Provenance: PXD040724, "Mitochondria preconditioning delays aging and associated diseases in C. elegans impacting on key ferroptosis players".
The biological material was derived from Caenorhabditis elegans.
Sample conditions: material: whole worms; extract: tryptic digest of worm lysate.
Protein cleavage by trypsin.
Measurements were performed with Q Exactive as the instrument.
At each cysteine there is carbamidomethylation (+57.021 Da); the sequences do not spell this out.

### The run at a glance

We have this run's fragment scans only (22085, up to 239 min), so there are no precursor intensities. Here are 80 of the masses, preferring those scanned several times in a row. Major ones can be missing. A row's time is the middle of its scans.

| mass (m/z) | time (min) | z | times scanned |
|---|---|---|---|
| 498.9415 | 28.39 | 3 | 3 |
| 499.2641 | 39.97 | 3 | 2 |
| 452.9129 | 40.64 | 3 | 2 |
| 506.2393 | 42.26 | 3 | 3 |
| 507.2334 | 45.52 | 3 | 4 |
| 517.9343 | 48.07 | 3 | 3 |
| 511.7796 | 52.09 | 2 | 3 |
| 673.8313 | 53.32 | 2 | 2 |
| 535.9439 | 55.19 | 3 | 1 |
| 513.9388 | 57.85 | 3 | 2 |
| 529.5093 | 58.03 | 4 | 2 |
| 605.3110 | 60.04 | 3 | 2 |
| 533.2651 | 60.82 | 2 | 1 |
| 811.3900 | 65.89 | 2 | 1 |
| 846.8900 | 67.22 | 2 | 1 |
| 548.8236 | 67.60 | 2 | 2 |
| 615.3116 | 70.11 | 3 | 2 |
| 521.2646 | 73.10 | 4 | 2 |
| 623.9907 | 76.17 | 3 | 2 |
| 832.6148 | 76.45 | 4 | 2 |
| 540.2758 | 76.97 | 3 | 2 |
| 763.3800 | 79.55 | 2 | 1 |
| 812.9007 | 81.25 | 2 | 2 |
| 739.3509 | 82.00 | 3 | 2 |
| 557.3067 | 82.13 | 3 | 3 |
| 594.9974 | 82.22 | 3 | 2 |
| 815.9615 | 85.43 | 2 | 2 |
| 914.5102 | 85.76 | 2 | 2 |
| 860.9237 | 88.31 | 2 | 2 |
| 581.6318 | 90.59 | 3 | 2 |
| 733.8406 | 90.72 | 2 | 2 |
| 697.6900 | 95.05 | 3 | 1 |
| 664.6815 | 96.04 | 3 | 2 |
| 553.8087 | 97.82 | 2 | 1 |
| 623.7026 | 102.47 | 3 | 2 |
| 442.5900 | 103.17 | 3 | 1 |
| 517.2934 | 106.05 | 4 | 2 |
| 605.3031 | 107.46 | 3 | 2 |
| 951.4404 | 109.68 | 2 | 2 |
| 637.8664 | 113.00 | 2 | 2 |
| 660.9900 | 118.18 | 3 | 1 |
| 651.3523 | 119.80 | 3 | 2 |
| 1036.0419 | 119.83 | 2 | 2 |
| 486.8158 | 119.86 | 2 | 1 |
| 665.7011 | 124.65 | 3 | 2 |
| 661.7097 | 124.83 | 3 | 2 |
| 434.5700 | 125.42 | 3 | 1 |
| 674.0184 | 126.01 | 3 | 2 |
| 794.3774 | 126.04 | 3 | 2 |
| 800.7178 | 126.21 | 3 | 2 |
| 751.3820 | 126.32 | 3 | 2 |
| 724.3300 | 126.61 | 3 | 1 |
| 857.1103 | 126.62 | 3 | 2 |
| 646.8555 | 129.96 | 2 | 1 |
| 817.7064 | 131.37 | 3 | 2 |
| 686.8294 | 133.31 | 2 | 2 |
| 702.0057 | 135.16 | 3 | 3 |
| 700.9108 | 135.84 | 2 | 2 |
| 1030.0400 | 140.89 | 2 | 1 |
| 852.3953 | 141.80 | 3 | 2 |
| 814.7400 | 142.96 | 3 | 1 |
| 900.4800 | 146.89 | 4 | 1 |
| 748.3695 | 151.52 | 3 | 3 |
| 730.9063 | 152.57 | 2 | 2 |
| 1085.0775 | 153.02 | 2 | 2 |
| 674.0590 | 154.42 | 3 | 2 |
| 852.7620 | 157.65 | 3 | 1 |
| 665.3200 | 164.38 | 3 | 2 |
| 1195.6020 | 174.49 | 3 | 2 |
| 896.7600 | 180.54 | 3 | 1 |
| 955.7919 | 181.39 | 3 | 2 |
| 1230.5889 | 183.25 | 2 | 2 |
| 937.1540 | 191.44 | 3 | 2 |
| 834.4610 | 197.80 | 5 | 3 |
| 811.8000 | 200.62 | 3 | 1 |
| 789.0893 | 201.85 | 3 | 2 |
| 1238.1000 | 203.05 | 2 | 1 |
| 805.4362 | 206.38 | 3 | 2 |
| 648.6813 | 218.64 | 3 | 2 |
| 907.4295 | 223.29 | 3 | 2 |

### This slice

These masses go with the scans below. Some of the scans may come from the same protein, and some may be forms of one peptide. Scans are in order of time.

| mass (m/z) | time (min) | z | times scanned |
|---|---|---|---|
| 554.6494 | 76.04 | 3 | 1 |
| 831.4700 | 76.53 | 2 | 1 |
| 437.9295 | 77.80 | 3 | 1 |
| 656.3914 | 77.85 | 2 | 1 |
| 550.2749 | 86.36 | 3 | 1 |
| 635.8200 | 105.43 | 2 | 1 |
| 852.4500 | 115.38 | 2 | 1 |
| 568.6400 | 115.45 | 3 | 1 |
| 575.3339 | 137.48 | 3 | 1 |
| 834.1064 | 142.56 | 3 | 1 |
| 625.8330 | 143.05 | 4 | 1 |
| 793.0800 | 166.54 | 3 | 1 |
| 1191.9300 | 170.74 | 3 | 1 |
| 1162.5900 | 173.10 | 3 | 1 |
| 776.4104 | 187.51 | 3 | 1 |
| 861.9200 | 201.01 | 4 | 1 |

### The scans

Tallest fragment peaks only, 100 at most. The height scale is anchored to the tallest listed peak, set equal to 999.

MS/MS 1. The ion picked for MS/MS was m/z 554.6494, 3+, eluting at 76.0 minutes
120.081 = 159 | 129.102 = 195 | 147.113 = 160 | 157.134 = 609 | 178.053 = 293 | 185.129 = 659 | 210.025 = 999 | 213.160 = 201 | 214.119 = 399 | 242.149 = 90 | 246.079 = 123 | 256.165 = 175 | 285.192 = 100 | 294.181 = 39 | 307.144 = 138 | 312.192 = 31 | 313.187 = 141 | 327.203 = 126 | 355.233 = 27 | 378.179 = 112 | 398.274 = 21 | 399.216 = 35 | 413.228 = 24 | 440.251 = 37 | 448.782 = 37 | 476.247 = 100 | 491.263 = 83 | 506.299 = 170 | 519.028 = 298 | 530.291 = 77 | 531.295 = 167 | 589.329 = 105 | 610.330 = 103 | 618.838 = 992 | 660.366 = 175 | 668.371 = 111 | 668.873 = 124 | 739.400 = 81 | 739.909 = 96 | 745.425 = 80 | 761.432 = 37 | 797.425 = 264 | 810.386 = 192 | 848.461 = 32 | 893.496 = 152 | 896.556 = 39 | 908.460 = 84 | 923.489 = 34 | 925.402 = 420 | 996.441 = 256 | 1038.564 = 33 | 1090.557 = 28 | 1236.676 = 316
Interpretation: IAAAVPTIQHALSNGAK (confident, 99%)
Matched peaks: 129.102 is y1-18 | 147.113 is y1 | 157.134 is a2 | 185.129 is b2 | 214.119 is int(AAA) | 242.149 is int(IQ) | 256.165 is b3 | 294.181 is int(PTI-18) | 312.192 is int(PTI) | 313.187 is int(AAAV) | 327.203 is b4 | 399.216 is y8^2+ | 440.251 is int(PTIQ) | 476.247 is y5 | 589.329 is y6 | 610.330 is y12-17^2+ | 618.838 is y12^2+ | 660.366 is y7 | 668.371 is y13^2+ | 668.873 is y13^2+ isotope | 797.425 is y8 | 908.460 is y9-17 | 1038.564 is y10 | 1236.676 is y12

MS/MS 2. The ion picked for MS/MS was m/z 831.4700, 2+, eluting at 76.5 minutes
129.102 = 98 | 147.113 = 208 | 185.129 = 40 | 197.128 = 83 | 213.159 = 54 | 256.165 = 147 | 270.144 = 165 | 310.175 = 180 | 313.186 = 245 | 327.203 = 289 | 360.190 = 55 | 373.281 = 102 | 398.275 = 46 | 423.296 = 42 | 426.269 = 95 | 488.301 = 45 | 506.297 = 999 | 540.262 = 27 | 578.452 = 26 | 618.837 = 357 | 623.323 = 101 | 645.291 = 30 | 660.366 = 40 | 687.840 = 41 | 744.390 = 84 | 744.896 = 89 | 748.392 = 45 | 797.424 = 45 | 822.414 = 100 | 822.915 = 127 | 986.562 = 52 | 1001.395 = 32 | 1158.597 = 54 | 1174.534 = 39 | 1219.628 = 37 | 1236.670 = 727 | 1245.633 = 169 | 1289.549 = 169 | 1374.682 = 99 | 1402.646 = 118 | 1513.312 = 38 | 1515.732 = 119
Same neutral mass as scan 1, in a different charge state and at about the same time. Shared peaks include scan 1's b2, b3, b4, y1, y7, y8, y12 and y12^2+.
Interpretation: IAAAVPTIQHALSNGAK (probable, 90%)
Matched peaks: 129.102 is y1-18 | 147.113 is y1 | 185.129 is b2 | 256.165 is b3 | 313.186 is int(AAAV) | 327.203 is b4 | 398.275 is a5 | 426.269 is b5 | 618.837 is y12^2+ | 660.366 is y7 | 797.424 is y8 | 1236.670 is y12
Likely also present: SSIESGDNIRDDLLK (2+), giving 373.281 is y3 | 986.562 is y8 | 1174.534 is b11 | 1245.633 is y11 | 1289.549 is b12 | 1374.682 is y12 | 1402.646 is b13 | 1515.732 is b14

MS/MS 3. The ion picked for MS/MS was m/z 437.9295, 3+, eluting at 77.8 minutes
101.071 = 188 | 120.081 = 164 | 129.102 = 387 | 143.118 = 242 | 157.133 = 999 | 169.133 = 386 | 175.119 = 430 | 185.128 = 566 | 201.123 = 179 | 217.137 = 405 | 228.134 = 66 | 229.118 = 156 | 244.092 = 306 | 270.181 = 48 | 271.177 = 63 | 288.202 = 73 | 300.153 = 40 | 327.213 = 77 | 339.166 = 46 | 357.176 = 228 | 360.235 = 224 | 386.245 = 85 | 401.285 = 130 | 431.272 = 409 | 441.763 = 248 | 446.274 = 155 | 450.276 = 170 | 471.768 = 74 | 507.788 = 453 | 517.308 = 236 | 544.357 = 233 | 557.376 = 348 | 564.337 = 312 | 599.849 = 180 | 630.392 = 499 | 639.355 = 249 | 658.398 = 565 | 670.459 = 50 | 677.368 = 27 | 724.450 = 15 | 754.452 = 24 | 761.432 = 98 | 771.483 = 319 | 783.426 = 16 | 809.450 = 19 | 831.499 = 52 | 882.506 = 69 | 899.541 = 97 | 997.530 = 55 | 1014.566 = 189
Interpretation: LAIDQLNLAGKR (confident, 99%)
Matched peaks: 101.071 is immonium Q | 157.133 is a2 | 175.119 is y1 | 185.128 is b2 | 201.123 is int(ID-28) | 228.134 is int(LN) | 229.118 is int(ID) | 244.092 is int(DQ) | 300.153 is int(AID) | 357.176 is int(IDQ) | 360.235 is y3 | 386.245 is y7^2+ | 431.272 is y4 | 441.763 is y8-17^2+ | 450.276 is y8^2+ | 507.788 is y9^2+ | 544.357 is y5 | 599.849 is y11^2+ | 658.398 is y6 | 754.452 is y7-17 | 771.483 is y7 | 899.541 is y8 | 1014.566 is y9
Likely also present: GLRPSQIGVILR (3+), giving 288.202 is y2 | 327.213 is b3 | 401.285 is y3 | 557.376 is y5 | 639.355 is b6 | 670.459 is y6

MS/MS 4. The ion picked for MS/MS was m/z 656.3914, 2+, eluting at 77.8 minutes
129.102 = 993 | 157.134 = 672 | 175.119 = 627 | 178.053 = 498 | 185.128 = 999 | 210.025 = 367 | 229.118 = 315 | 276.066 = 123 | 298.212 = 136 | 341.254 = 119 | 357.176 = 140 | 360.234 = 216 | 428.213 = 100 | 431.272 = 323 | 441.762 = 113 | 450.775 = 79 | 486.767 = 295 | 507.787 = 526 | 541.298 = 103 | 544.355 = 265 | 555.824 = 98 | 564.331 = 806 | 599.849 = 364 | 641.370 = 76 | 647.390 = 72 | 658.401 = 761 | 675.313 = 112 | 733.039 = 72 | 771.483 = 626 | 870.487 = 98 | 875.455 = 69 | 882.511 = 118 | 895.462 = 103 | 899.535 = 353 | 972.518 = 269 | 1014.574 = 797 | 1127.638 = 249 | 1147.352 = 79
The same neutral mass as scan 3, in a different charge state and at about the same time. The peaks in common include scan 3's y4, y5, y6, y7, y8, y9, y9^2+ and y11^2+.
Interpretation: LAIDQLNLAGKR (confident, 99%)
Matched peaks: 157.134 is a2 | 175.119 is y1 | 185.128 is b2 | 229.118 is int(ID) | 298.212 is b3 | 357.176 is int(IDQ) | 360.234 is y3 | 428.213 is int(AIDQ) | 431.272 is y4 | 441.762 is y8-17^2+ | 507.787 is y9^2+ | 541.298 is b5 | 544.355 is y5 | 564.331 is y10^2+ | 599.849 is y11^2+ | 641.370 is y6-17 | 647.390 is prec-18^2+ | 658.401 is y6 | 771.483 is y7 | 882.511 is y8-17 | 899.535 is y8 | 1014.574 is y9

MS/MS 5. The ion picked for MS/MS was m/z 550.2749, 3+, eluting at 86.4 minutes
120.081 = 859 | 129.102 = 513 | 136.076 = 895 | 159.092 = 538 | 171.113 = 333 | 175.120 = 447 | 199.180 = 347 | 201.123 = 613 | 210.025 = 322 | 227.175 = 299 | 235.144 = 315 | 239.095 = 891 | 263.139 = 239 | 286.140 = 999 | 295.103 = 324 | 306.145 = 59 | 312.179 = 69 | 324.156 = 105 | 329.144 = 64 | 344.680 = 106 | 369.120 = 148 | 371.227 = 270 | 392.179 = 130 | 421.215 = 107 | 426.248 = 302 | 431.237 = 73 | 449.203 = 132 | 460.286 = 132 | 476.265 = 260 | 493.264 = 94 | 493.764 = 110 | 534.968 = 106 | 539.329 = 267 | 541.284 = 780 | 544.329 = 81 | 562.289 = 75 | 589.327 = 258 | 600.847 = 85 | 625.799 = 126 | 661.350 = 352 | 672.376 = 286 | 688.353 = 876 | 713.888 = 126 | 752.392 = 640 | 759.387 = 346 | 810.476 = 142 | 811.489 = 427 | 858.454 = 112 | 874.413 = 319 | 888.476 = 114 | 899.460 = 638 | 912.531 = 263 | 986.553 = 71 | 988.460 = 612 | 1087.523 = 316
Interpretation: LGDIYVNDAFGTAHR (confident, 99%)
Matched peaks: 120.081 is immonium F | 136.076 is immonium Y | 171.113 is b2 | 175.120 is y1 | 235.144 is int(YV-28) | 263.139 is int(YV) | 286.140 is b3 | 306.145 is int(FGT) | 312.179 is y2 | 329.144 is int(VND) | 344.680 is y6^2+ | 392.179 is int(DIY) | 449.203 is int(GDIY) | 541.284 is y5 | 562.289 is b5 | 625.799 is y11^2+ | 661.350 is b6 | 688.353 is y6 | 759.387 is y7 | 874.413 is y8 | 988.460 is y9 | 1087.523 is y10

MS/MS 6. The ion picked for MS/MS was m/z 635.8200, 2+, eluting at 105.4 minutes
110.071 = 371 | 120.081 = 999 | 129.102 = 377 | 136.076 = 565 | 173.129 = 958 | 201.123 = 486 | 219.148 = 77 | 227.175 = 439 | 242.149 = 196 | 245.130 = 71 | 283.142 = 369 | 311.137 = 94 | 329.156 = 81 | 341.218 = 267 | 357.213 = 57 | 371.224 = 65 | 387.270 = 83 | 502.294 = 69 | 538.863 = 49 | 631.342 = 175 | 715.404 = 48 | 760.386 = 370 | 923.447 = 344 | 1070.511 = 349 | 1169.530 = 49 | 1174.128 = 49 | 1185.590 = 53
Interpretation: SIFYEEDVLR (confident, 99%)
Matched peaks: 120.081 is immonium F | 136.076 is immonium Y | 173.129 is a2 | 201.123 is b2 | 283.142 is int(FY-28) | 311.137 is int(FY) | 387.270 is y3 | 502.294 is y4 | 631.342 is y5 | 760.386 is y6 | 923.447 is y7 | 1070.511 is y8

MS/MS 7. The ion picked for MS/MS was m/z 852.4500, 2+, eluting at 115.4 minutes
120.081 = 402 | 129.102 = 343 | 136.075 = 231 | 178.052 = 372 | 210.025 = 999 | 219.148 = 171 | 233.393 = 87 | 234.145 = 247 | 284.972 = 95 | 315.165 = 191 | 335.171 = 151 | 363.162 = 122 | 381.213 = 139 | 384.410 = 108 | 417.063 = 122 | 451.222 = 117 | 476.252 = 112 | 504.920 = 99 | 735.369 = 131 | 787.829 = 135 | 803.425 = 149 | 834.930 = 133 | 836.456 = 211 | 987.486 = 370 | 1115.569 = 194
Interpretation: ASGFLLKNELSYFSK (probable, 90%)
Matched peaks: 120.081 is immonium F | 129.102 is y1-18 | 136.075 is immonium Y | 234.145 is y2 | 335.171 is a4 | 363.162 is b4 | 381.213 is y3 | 476.252 is b5 | 987.486 is y8 | 1115.569 is y9

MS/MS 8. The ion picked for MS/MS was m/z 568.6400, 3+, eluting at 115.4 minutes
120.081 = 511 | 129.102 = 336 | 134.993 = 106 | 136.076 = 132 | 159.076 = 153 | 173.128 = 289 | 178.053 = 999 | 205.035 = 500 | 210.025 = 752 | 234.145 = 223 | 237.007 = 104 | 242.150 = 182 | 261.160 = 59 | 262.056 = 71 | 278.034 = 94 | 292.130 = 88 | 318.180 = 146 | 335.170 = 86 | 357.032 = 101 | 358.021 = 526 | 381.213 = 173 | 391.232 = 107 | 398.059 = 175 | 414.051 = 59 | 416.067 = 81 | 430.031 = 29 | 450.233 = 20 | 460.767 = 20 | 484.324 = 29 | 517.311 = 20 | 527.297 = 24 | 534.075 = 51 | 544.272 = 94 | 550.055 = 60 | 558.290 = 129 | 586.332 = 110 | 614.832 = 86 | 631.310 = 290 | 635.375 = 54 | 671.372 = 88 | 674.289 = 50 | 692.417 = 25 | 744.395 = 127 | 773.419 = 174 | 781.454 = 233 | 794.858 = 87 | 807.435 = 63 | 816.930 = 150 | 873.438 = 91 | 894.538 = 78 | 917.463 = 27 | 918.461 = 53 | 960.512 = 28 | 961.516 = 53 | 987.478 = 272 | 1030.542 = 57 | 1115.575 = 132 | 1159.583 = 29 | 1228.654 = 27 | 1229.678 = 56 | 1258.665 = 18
Same neutral mass as scan 7, in a different charge state and at about the same time. Shared peaks include scan 7's y2, y3, y8 and y9.
Interpretation: ASGFLLKNELSYFSK (confident, 99%)
Matched peaks: 120.081 is immonium F | 129.102 is y1-18 | 136.076 is immonium Y | 159.076 is b2 | 234.145 is y2 | 292.130 is int(SGF) | 318.180 is int(GFL) | 381.213 is y3 | 544.272 is y4 | 558.290 is y9^2+ | 614.832 is y10^2+ | 631.310 is y5 | 671.372 is y11^2+ | 744.395 is y6 | 773.419 is y13^2+ | 816.930 is y14^2+ | 873.438 is y7 | 960.512 is b9 | 987.478 is y8 | 1115.575 is y9 | 1228.654 is y10

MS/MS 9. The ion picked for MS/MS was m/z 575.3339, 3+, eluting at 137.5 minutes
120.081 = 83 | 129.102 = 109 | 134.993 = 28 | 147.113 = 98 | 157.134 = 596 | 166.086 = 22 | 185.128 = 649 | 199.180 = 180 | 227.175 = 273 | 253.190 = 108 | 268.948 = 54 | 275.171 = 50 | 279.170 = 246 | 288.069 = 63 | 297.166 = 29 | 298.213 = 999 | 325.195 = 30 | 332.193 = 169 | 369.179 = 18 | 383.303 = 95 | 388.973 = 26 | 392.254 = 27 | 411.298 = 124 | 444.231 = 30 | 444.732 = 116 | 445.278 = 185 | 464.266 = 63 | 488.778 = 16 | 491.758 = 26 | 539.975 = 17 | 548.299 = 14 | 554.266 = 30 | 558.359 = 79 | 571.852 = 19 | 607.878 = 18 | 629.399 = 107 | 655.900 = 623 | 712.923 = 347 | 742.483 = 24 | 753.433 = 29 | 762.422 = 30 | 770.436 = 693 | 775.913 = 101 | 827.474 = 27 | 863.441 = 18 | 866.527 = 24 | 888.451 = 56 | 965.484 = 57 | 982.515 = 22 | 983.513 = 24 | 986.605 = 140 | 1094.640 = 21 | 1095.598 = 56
Interpretation: ALDNPARPFLAILGGAK (confident, 99%)
Matched peaks: 120.081 is immonium F | 129.102 is y1-18 | 147.113 is y1 | 157.134 is a2 | 185.128 is b2 | 199.180 is int(IL-28) | 227.175 is int(IL) | 275.171 is y3 | 298.213 is int(LAI) | 332.193 is y4 | 411.298 is int(LAIL) | 445.278 is y5 | 491.758 is b9^2+ | 548.299 is b10^2+ | 558.359 is y6 | 571.852 is y11^2+ | 629.399 is y7 | 655.900 is y13^2+ | 712.923 is y14^2+ | 742.483 is y8 | 770.436 is y15^2+ | 965.484 is b9-17 | 982.515 is b9 | 983.513 is b9 isotope | 986.605 is y10 | 1095.598 is b10

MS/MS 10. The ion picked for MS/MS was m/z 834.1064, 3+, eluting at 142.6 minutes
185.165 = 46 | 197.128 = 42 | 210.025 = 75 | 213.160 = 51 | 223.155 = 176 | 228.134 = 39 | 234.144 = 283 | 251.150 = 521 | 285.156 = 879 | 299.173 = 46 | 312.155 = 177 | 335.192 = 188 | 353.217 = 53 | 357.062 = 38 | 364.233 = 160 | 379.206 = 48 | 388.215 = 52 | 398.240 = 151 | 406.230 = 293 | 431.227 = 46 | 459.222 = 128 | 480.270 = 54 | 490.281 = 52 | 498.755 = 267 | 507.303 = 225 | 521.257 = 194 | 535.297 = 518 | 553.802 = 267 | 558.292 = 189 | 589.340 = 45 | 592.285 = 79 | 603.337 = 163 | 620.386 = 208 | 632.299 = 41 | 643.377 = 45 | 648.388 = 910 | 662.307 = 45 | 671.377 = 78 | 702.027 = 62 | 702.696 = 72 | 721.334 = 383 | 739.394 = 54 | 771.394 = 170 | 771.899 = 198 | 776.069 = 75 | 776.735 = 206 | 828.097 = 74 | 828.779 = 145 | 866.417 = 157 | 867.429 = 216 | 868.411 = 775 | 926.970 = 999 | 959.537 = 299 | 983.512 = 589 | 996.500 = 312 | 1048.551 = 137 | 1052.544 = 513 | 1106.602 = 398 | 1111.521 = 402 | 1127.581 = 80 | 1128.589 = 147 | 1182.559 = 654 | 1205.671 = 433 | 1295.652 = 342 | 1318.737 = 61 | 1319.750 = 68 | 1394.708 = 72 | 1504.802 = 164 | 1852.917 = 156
Interpretation: GVQIHLPVDFVIADKFAEDATSK (confident, 99%)
Matched peaks: 185.165 is int(VI-28) | 197.128 is int(PV) | 213.160 is int(VI) | 223.155 is int(IH-28) | 228.134 is int(VQ) | 234.144 is y2 | 251.150 is int(IH) | 285.156 is b3 | 312.155 is int(PVD) | 335.192 is y3 | 364.233 is int(IHL) | 379.206 is int(QIH) | 388.215 is y4-18 | 398.240 is b4 | 406.230 is y4 | 459.222 is int(PVDF) | 480.270 is b9^2+ | 498.755 is y9^2+ | 507.303 is a5 | 521.257 is y5 | 535.297 is b5 | 553.802 is b10^2+ | 558.292 is int(PVDFV) | 603.337 is b11^2+ | 620.386 is a6 | 632.299 is y6-18 | 648.388 is b6 | 671.377 is int(PVDFVI) | 721.334 is y7 | 739.394 is y20^3+ | 771.394 is y14^2+ | 771.899 is y14^2+ isotope | 828.097 is prec-18^3+ | 868.411 is y8 | 926.970 is y17^2+ | 959.537 is b9 | 983.512 is y18^2+ | 996.500 is y9 | 1106.602 is b10 | 1111.521 is y10 | 1182.559 is y11 | 1205.671 is b11 | 1295.652 is y12 | 1318.737 is b12 | 1319.750 is b12 isotope | 1394.708 is y13 | 1504.802 is b14 | 1852.917 is y17

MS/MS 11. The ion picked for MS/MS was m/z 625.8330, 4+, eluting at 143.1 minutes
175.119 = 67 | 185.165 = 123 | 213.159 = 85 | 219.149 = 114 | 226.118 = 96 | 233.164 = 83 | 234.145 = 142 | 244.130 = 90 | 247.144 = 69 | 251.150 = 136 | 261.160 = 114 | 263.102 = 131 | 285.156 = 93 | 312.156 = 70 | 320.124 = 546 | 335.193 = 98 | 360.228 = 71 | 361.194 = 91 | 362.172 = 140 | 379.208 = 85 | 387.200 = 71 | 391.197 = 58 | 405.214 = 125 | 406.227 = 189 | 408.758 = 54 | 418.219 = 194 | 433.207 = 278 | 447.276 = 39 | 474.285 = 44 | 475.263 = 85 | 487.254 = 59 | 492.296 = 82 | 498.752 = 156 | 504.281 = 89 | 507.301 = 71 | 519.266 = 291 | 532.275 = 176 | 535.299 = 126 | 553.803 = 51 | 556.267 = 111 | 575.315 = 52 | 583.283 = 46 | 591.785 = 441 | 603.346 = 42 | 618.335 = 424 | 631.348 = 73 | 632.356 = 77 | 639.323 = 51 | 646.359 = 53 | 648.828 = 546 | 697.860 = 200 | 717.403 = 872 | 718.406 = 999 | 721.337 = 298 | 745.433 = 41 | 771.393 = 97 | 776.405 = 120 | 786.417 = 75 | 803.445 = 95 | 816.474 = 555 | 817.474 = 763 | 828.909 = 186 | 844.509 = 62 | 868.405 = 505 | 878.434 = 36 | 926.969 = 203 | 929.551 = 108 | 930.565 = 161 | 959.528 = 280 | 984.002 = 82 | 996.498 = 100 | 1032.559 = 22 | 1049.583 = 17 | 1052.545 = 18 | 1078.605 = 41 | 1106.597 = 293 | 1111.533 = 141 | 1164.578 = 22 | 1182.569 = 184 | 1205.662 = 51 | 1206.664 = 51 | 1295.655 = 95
Same neutral mass as scan 10, in a different charge state and at about the same time. The peaks in common include scan 10's y8, y9, y9^2+, y10, y11, y12, y14^2+ and y17^2+.
Interpretation: GVQIHLPVDFVIADKFAEDATSK (confident, 99%)
Matched peaks: 234.145 is y2 | 285.156 is b3 | 312.156 is int(PVD) | 335.193 is y3 | 360.228 is int(FVI) | 362.172 is int(VDF) | 379.208 is int(QIH) | 391.197 is int(DKF) | 406.227 is y4 | 492.296 is int(QIHL) | 498.752 is y9^2+ | 507.301 is a5 | 535.299 is b5 | 553.803 is b10^2+ | 556.267 is y10^2+ | 591.785 is y11^2+ | 631.348 is b6-17 | 639.323 is y12-18^2+ | 697.860 is y13^2+ | 721.337 is y7 | 745.433 is b7 | 771.393 is y14^2+ | 828.909 is y15^2+ | 844.509 is b8 | 868.405 is y8 | 878.434 is y16^2+ | 926.969 is y17^2+ | 959.528 is b9 | 996.498 is y9 | 1078.605 is a10 | 1106.597 is b10 | 1111.533 is y10 | 1182.569 is y11 | 1205.662 is b11 | 1206.664 is b11 isotope | 1295.655 is y12

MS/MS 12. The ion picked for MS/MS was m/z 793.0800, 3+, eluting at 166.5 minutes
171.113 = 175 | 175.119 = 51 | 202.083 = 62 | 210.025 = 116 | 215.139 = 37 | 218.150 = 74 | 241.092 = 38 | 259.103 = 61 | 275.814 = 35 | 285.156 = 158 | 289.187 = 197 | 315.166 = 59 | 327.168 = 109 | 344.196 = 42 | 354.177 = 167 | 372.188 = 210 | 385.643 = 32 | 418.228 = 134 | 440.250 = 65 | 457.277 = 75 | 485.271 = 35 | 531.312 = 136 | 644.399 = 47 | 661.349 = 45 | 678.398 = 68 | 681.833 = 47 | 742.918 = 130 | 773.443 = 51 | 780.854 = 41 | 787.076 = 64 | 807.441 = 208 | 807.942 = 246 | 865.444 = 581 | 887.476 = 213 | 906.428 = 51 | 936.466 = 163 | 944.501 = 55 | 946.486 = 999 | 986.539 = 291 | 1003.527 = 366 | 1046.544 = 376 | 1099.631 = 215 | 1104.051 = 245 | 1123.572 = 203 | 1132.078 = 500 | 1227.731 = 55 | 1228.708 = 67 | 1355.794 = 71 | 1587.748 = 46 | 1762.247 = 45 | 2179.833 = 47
Interpretation: IGNSLYDEEGAKIVNELLEAAK at M+1 (confident, 99%)
Matched peaks: 171.113 is b2 | 202.083 is int(NS) | 218.150 is y2 | 241.092 is int(GNS-18) | 259.103 is int(GNS) | 285.156 is b3 | 289.187 is y3 | 315.166 is int(NSL) | 344.196 is a4 | 354.177 is b4-18 | 372.188 is b4 | 418.228 is y4 | 457.277 is a5 | 485.271 is b5 | 531.312 is y5 | 644.399 is y6 | 678.398 is y13^2+ | 742.918 is y14^2+ | 773.443 is y7 | 787.076 is prec-17^3+ | 807.441 is y15^2+ | 807.942 is y15^2+ isotope | 887.476 is y8 | 946.486 is y17^2+ | 986.539 is y9 | 1046.544 is y19^2+ | 1099.631 is y10 | 1123.572 is y21-17^2+ | 1132.078 is y21^2+ | 1227.731 is y11 | 1355.794 is y13

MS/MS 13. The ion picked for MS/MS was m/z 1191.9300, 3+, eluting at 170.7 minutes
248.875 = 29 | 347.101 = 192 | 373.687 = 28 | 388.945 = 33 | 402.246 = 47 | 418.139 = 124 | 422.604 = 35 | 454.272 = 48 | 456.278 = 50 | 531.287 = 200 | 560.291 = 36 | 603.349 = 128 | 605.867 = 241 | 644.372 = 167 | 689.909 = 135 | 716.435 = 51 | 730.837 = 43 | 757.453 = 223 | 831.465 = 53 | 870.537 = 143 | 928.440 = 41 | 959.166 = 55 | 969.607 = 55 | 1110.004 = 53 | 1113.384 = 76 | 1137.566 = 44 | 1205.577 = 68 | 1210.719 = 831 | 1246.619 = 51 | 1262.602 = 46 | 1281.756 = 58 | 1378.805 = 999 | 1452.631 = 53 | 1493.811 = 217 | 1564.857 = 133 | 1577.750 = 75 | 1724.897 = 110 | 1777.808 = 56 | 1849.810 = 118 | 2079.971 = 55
Interpretation: KDVLFLDDCVGSEVEAACADPAPGSVILLENLR at M+1 (confident, 99%)
Matched peaks: 347.101 is int(CAD) | 402.246 is y3 | 418.139 is int(ACAD) | 456.278 is b4 | 531.287 is y4 | 603.349 is b5 | 605.867 is y11^2+ | 644.372 is y5 | 689.909 is y13^2+ | 716.435 is b6 | 730.837 is b13-18^2+ | 757.453 is y6 | 831.465 is b7 | 870.537 is y7 | 969.607 is y8 | 1205.577 is b10 | 1210.719 is y11 | 1262.602 is b11 | 1281.756 is y12 | 1378.805 is y13 | 1493.811 is y14 | 1564.857 is y15 | 1577.750 is b14 | 1724.897 is y16 | 1777.808 is b16 | 2079.971 is b19

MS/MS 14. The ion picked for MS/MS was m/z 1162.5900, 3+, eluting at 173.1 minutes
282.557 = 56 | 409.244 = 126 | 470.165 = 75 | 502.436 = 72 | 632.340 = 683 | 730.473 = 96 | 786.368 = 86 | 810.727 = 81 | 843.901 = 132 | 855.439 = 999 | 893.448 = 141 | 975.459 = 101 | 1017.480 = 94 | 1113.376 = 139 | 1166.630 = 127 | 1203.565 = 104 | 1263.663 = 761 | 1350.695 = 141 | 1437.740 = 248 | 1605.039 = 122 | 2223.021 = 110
Interpretation: AGQLNWADRPLWYDVYVSSPPLTPPDWNVK at M+1 (possible, 60%)
Matched peaks: 409.244 is int(PPLT) | 632.340 is y11^2+ | 843.901 is b14^2+ | 855.439 is y7 | 893.448 is b15^2+ | 1166.630 is y10 | 1263.663 is y11 | 1350.695 is y12 | 1437.740 is y13

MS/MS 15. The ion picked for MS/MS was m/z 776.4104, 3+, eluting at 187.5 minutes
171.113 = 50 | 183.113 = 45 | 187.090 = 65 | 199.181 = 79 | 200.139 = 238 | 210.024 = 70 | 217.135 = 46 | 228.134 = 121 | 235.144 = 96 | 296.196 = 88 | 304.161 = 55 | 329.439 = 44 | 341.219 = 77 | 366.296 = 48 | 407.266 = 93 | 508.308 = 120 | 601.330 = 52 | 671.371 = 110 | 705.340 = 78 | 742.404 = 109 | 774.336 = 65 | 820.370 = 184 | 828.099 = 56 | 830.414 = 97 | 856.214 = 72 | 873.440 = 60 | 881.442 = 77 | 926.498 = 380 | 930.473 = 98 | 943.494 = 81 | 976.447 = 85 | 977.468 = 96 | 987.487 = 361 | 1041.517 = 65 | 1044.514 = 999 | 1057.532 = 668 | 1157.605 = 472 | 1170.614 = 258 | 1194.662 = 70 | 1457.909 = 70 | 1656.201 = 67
Interpretation: NLLDKVNEMIIGGGMAYTFLK (confident, 99%)
Matched peaks: 171.113 is int(IG) | 200.139 is a2 | 228.134 is b2 | 341.219 is b3 | 407.266 is y3 | 508.308 is y4 | 671.371 is y5 | 742.404 is y6 | 873.440 is y7 | 926.498 is b8 | 930.473 is y8 | 987.487 is y9 | 1044.514 is y10 | 1057.532 is b9 | 1157.605 is y11 | 1170.614 is b10

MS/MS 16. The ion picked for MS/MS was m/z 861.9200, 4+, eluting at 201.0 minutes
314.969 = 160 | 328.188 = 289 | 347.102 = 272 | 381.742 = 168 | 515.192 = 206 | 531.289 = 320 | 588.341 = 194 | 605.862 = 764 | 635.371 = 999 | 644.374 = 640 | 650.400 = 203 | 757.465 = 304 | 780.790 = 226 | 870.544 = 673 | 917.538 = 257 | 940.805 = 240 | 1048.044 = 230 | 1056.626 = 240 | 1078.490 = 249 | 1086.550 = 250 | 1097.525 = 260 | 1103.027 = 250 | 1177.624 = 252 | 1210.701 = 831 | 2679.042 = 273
Interpretation: DVLFLDDCVGSEVEAACADPAPGSVILLENLR (probable, 90%)
Matched peaks: 328.188 is b3 | 347.102 is int(CAD) | 531.289 is y4 | 588.341 is b5 | 605.862 is y11^2+ | 644.374 is y5 | 757.465 is y6 | 870.544 is y7 | 1048.044 is y20^2+ | 1056.626 is y9 | 1210.701 is y11

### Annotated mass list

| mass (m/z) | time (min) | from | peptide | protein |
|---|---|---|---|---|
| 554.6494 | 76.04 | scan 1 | IAAAVPTIQHALSNGAK | pgk-1 |
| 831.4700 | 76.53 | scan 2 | IAAAVPTIQHALSNGAK | pgk-1 |
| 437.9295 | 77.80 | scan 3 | LAIDQLNLAGKR | pgk-1 |
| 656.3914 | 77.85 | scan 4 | LAIDQLNLAGKR | pgk-1 |
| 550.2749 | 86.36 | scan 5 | LGDIYVNDAFGTAHR | pgk-1 |
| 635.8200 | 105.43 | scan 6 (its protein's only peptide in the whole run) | SIFYEEDVLR | mrps-23 (rests on one peptide) |
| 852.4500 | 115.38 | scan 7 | ASGFLLKNELSYFSK | pgk-1 |
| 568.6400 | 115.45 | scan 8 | ASGFLLKNELSYFSK | pgk-1 |
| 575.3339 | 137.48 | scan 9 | ALDNPARPFLAILGGAK | pgk-1 |
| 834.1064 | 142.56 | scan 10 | GVQIHLPVDFVIADKFAEDATSK | pgk-1 |
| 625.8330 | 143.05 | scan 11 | GVQIHLPVDFVIADKFAEDATSK | pgk-1 |
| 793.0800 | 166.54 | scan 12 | IGNSLYDEEGAKIVNELLEAAK at M+1 | pgk-1 |
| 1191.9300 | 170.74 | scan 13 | KDVLFLDDCVGSEVEAACADPAPGSVILLENLR at M+1 | pgk-1 |
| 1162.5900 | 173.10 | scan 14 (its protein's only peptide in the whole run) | AGQLNWADRPLWYDVYVSSPPLTPPDWNVK at M+1 (uncertain) | mrps-23, if the peptide is right (rests on one peptide) |
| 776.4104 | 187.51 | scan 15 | NLLDKVNEMIIGGGMAYTFLK | pgk-1 |
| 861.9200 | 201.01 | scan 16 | DVLFLDDCVGSEVEAACADPAPGSVILLENLR | pgk-1 |

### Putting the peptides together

- Scans 1, 2, 3, 4, 5, 7, 8, 9, 10, 11, 12, 13, 15 and 16: 10 peptides of Probable phosphoglycerate kinase (pgk-1, P91427). These scans cover residues 7-18, 40-56, 90-122, 156-170, 184-215, 225-245, 252-273 and 276-298 of its 417 residues.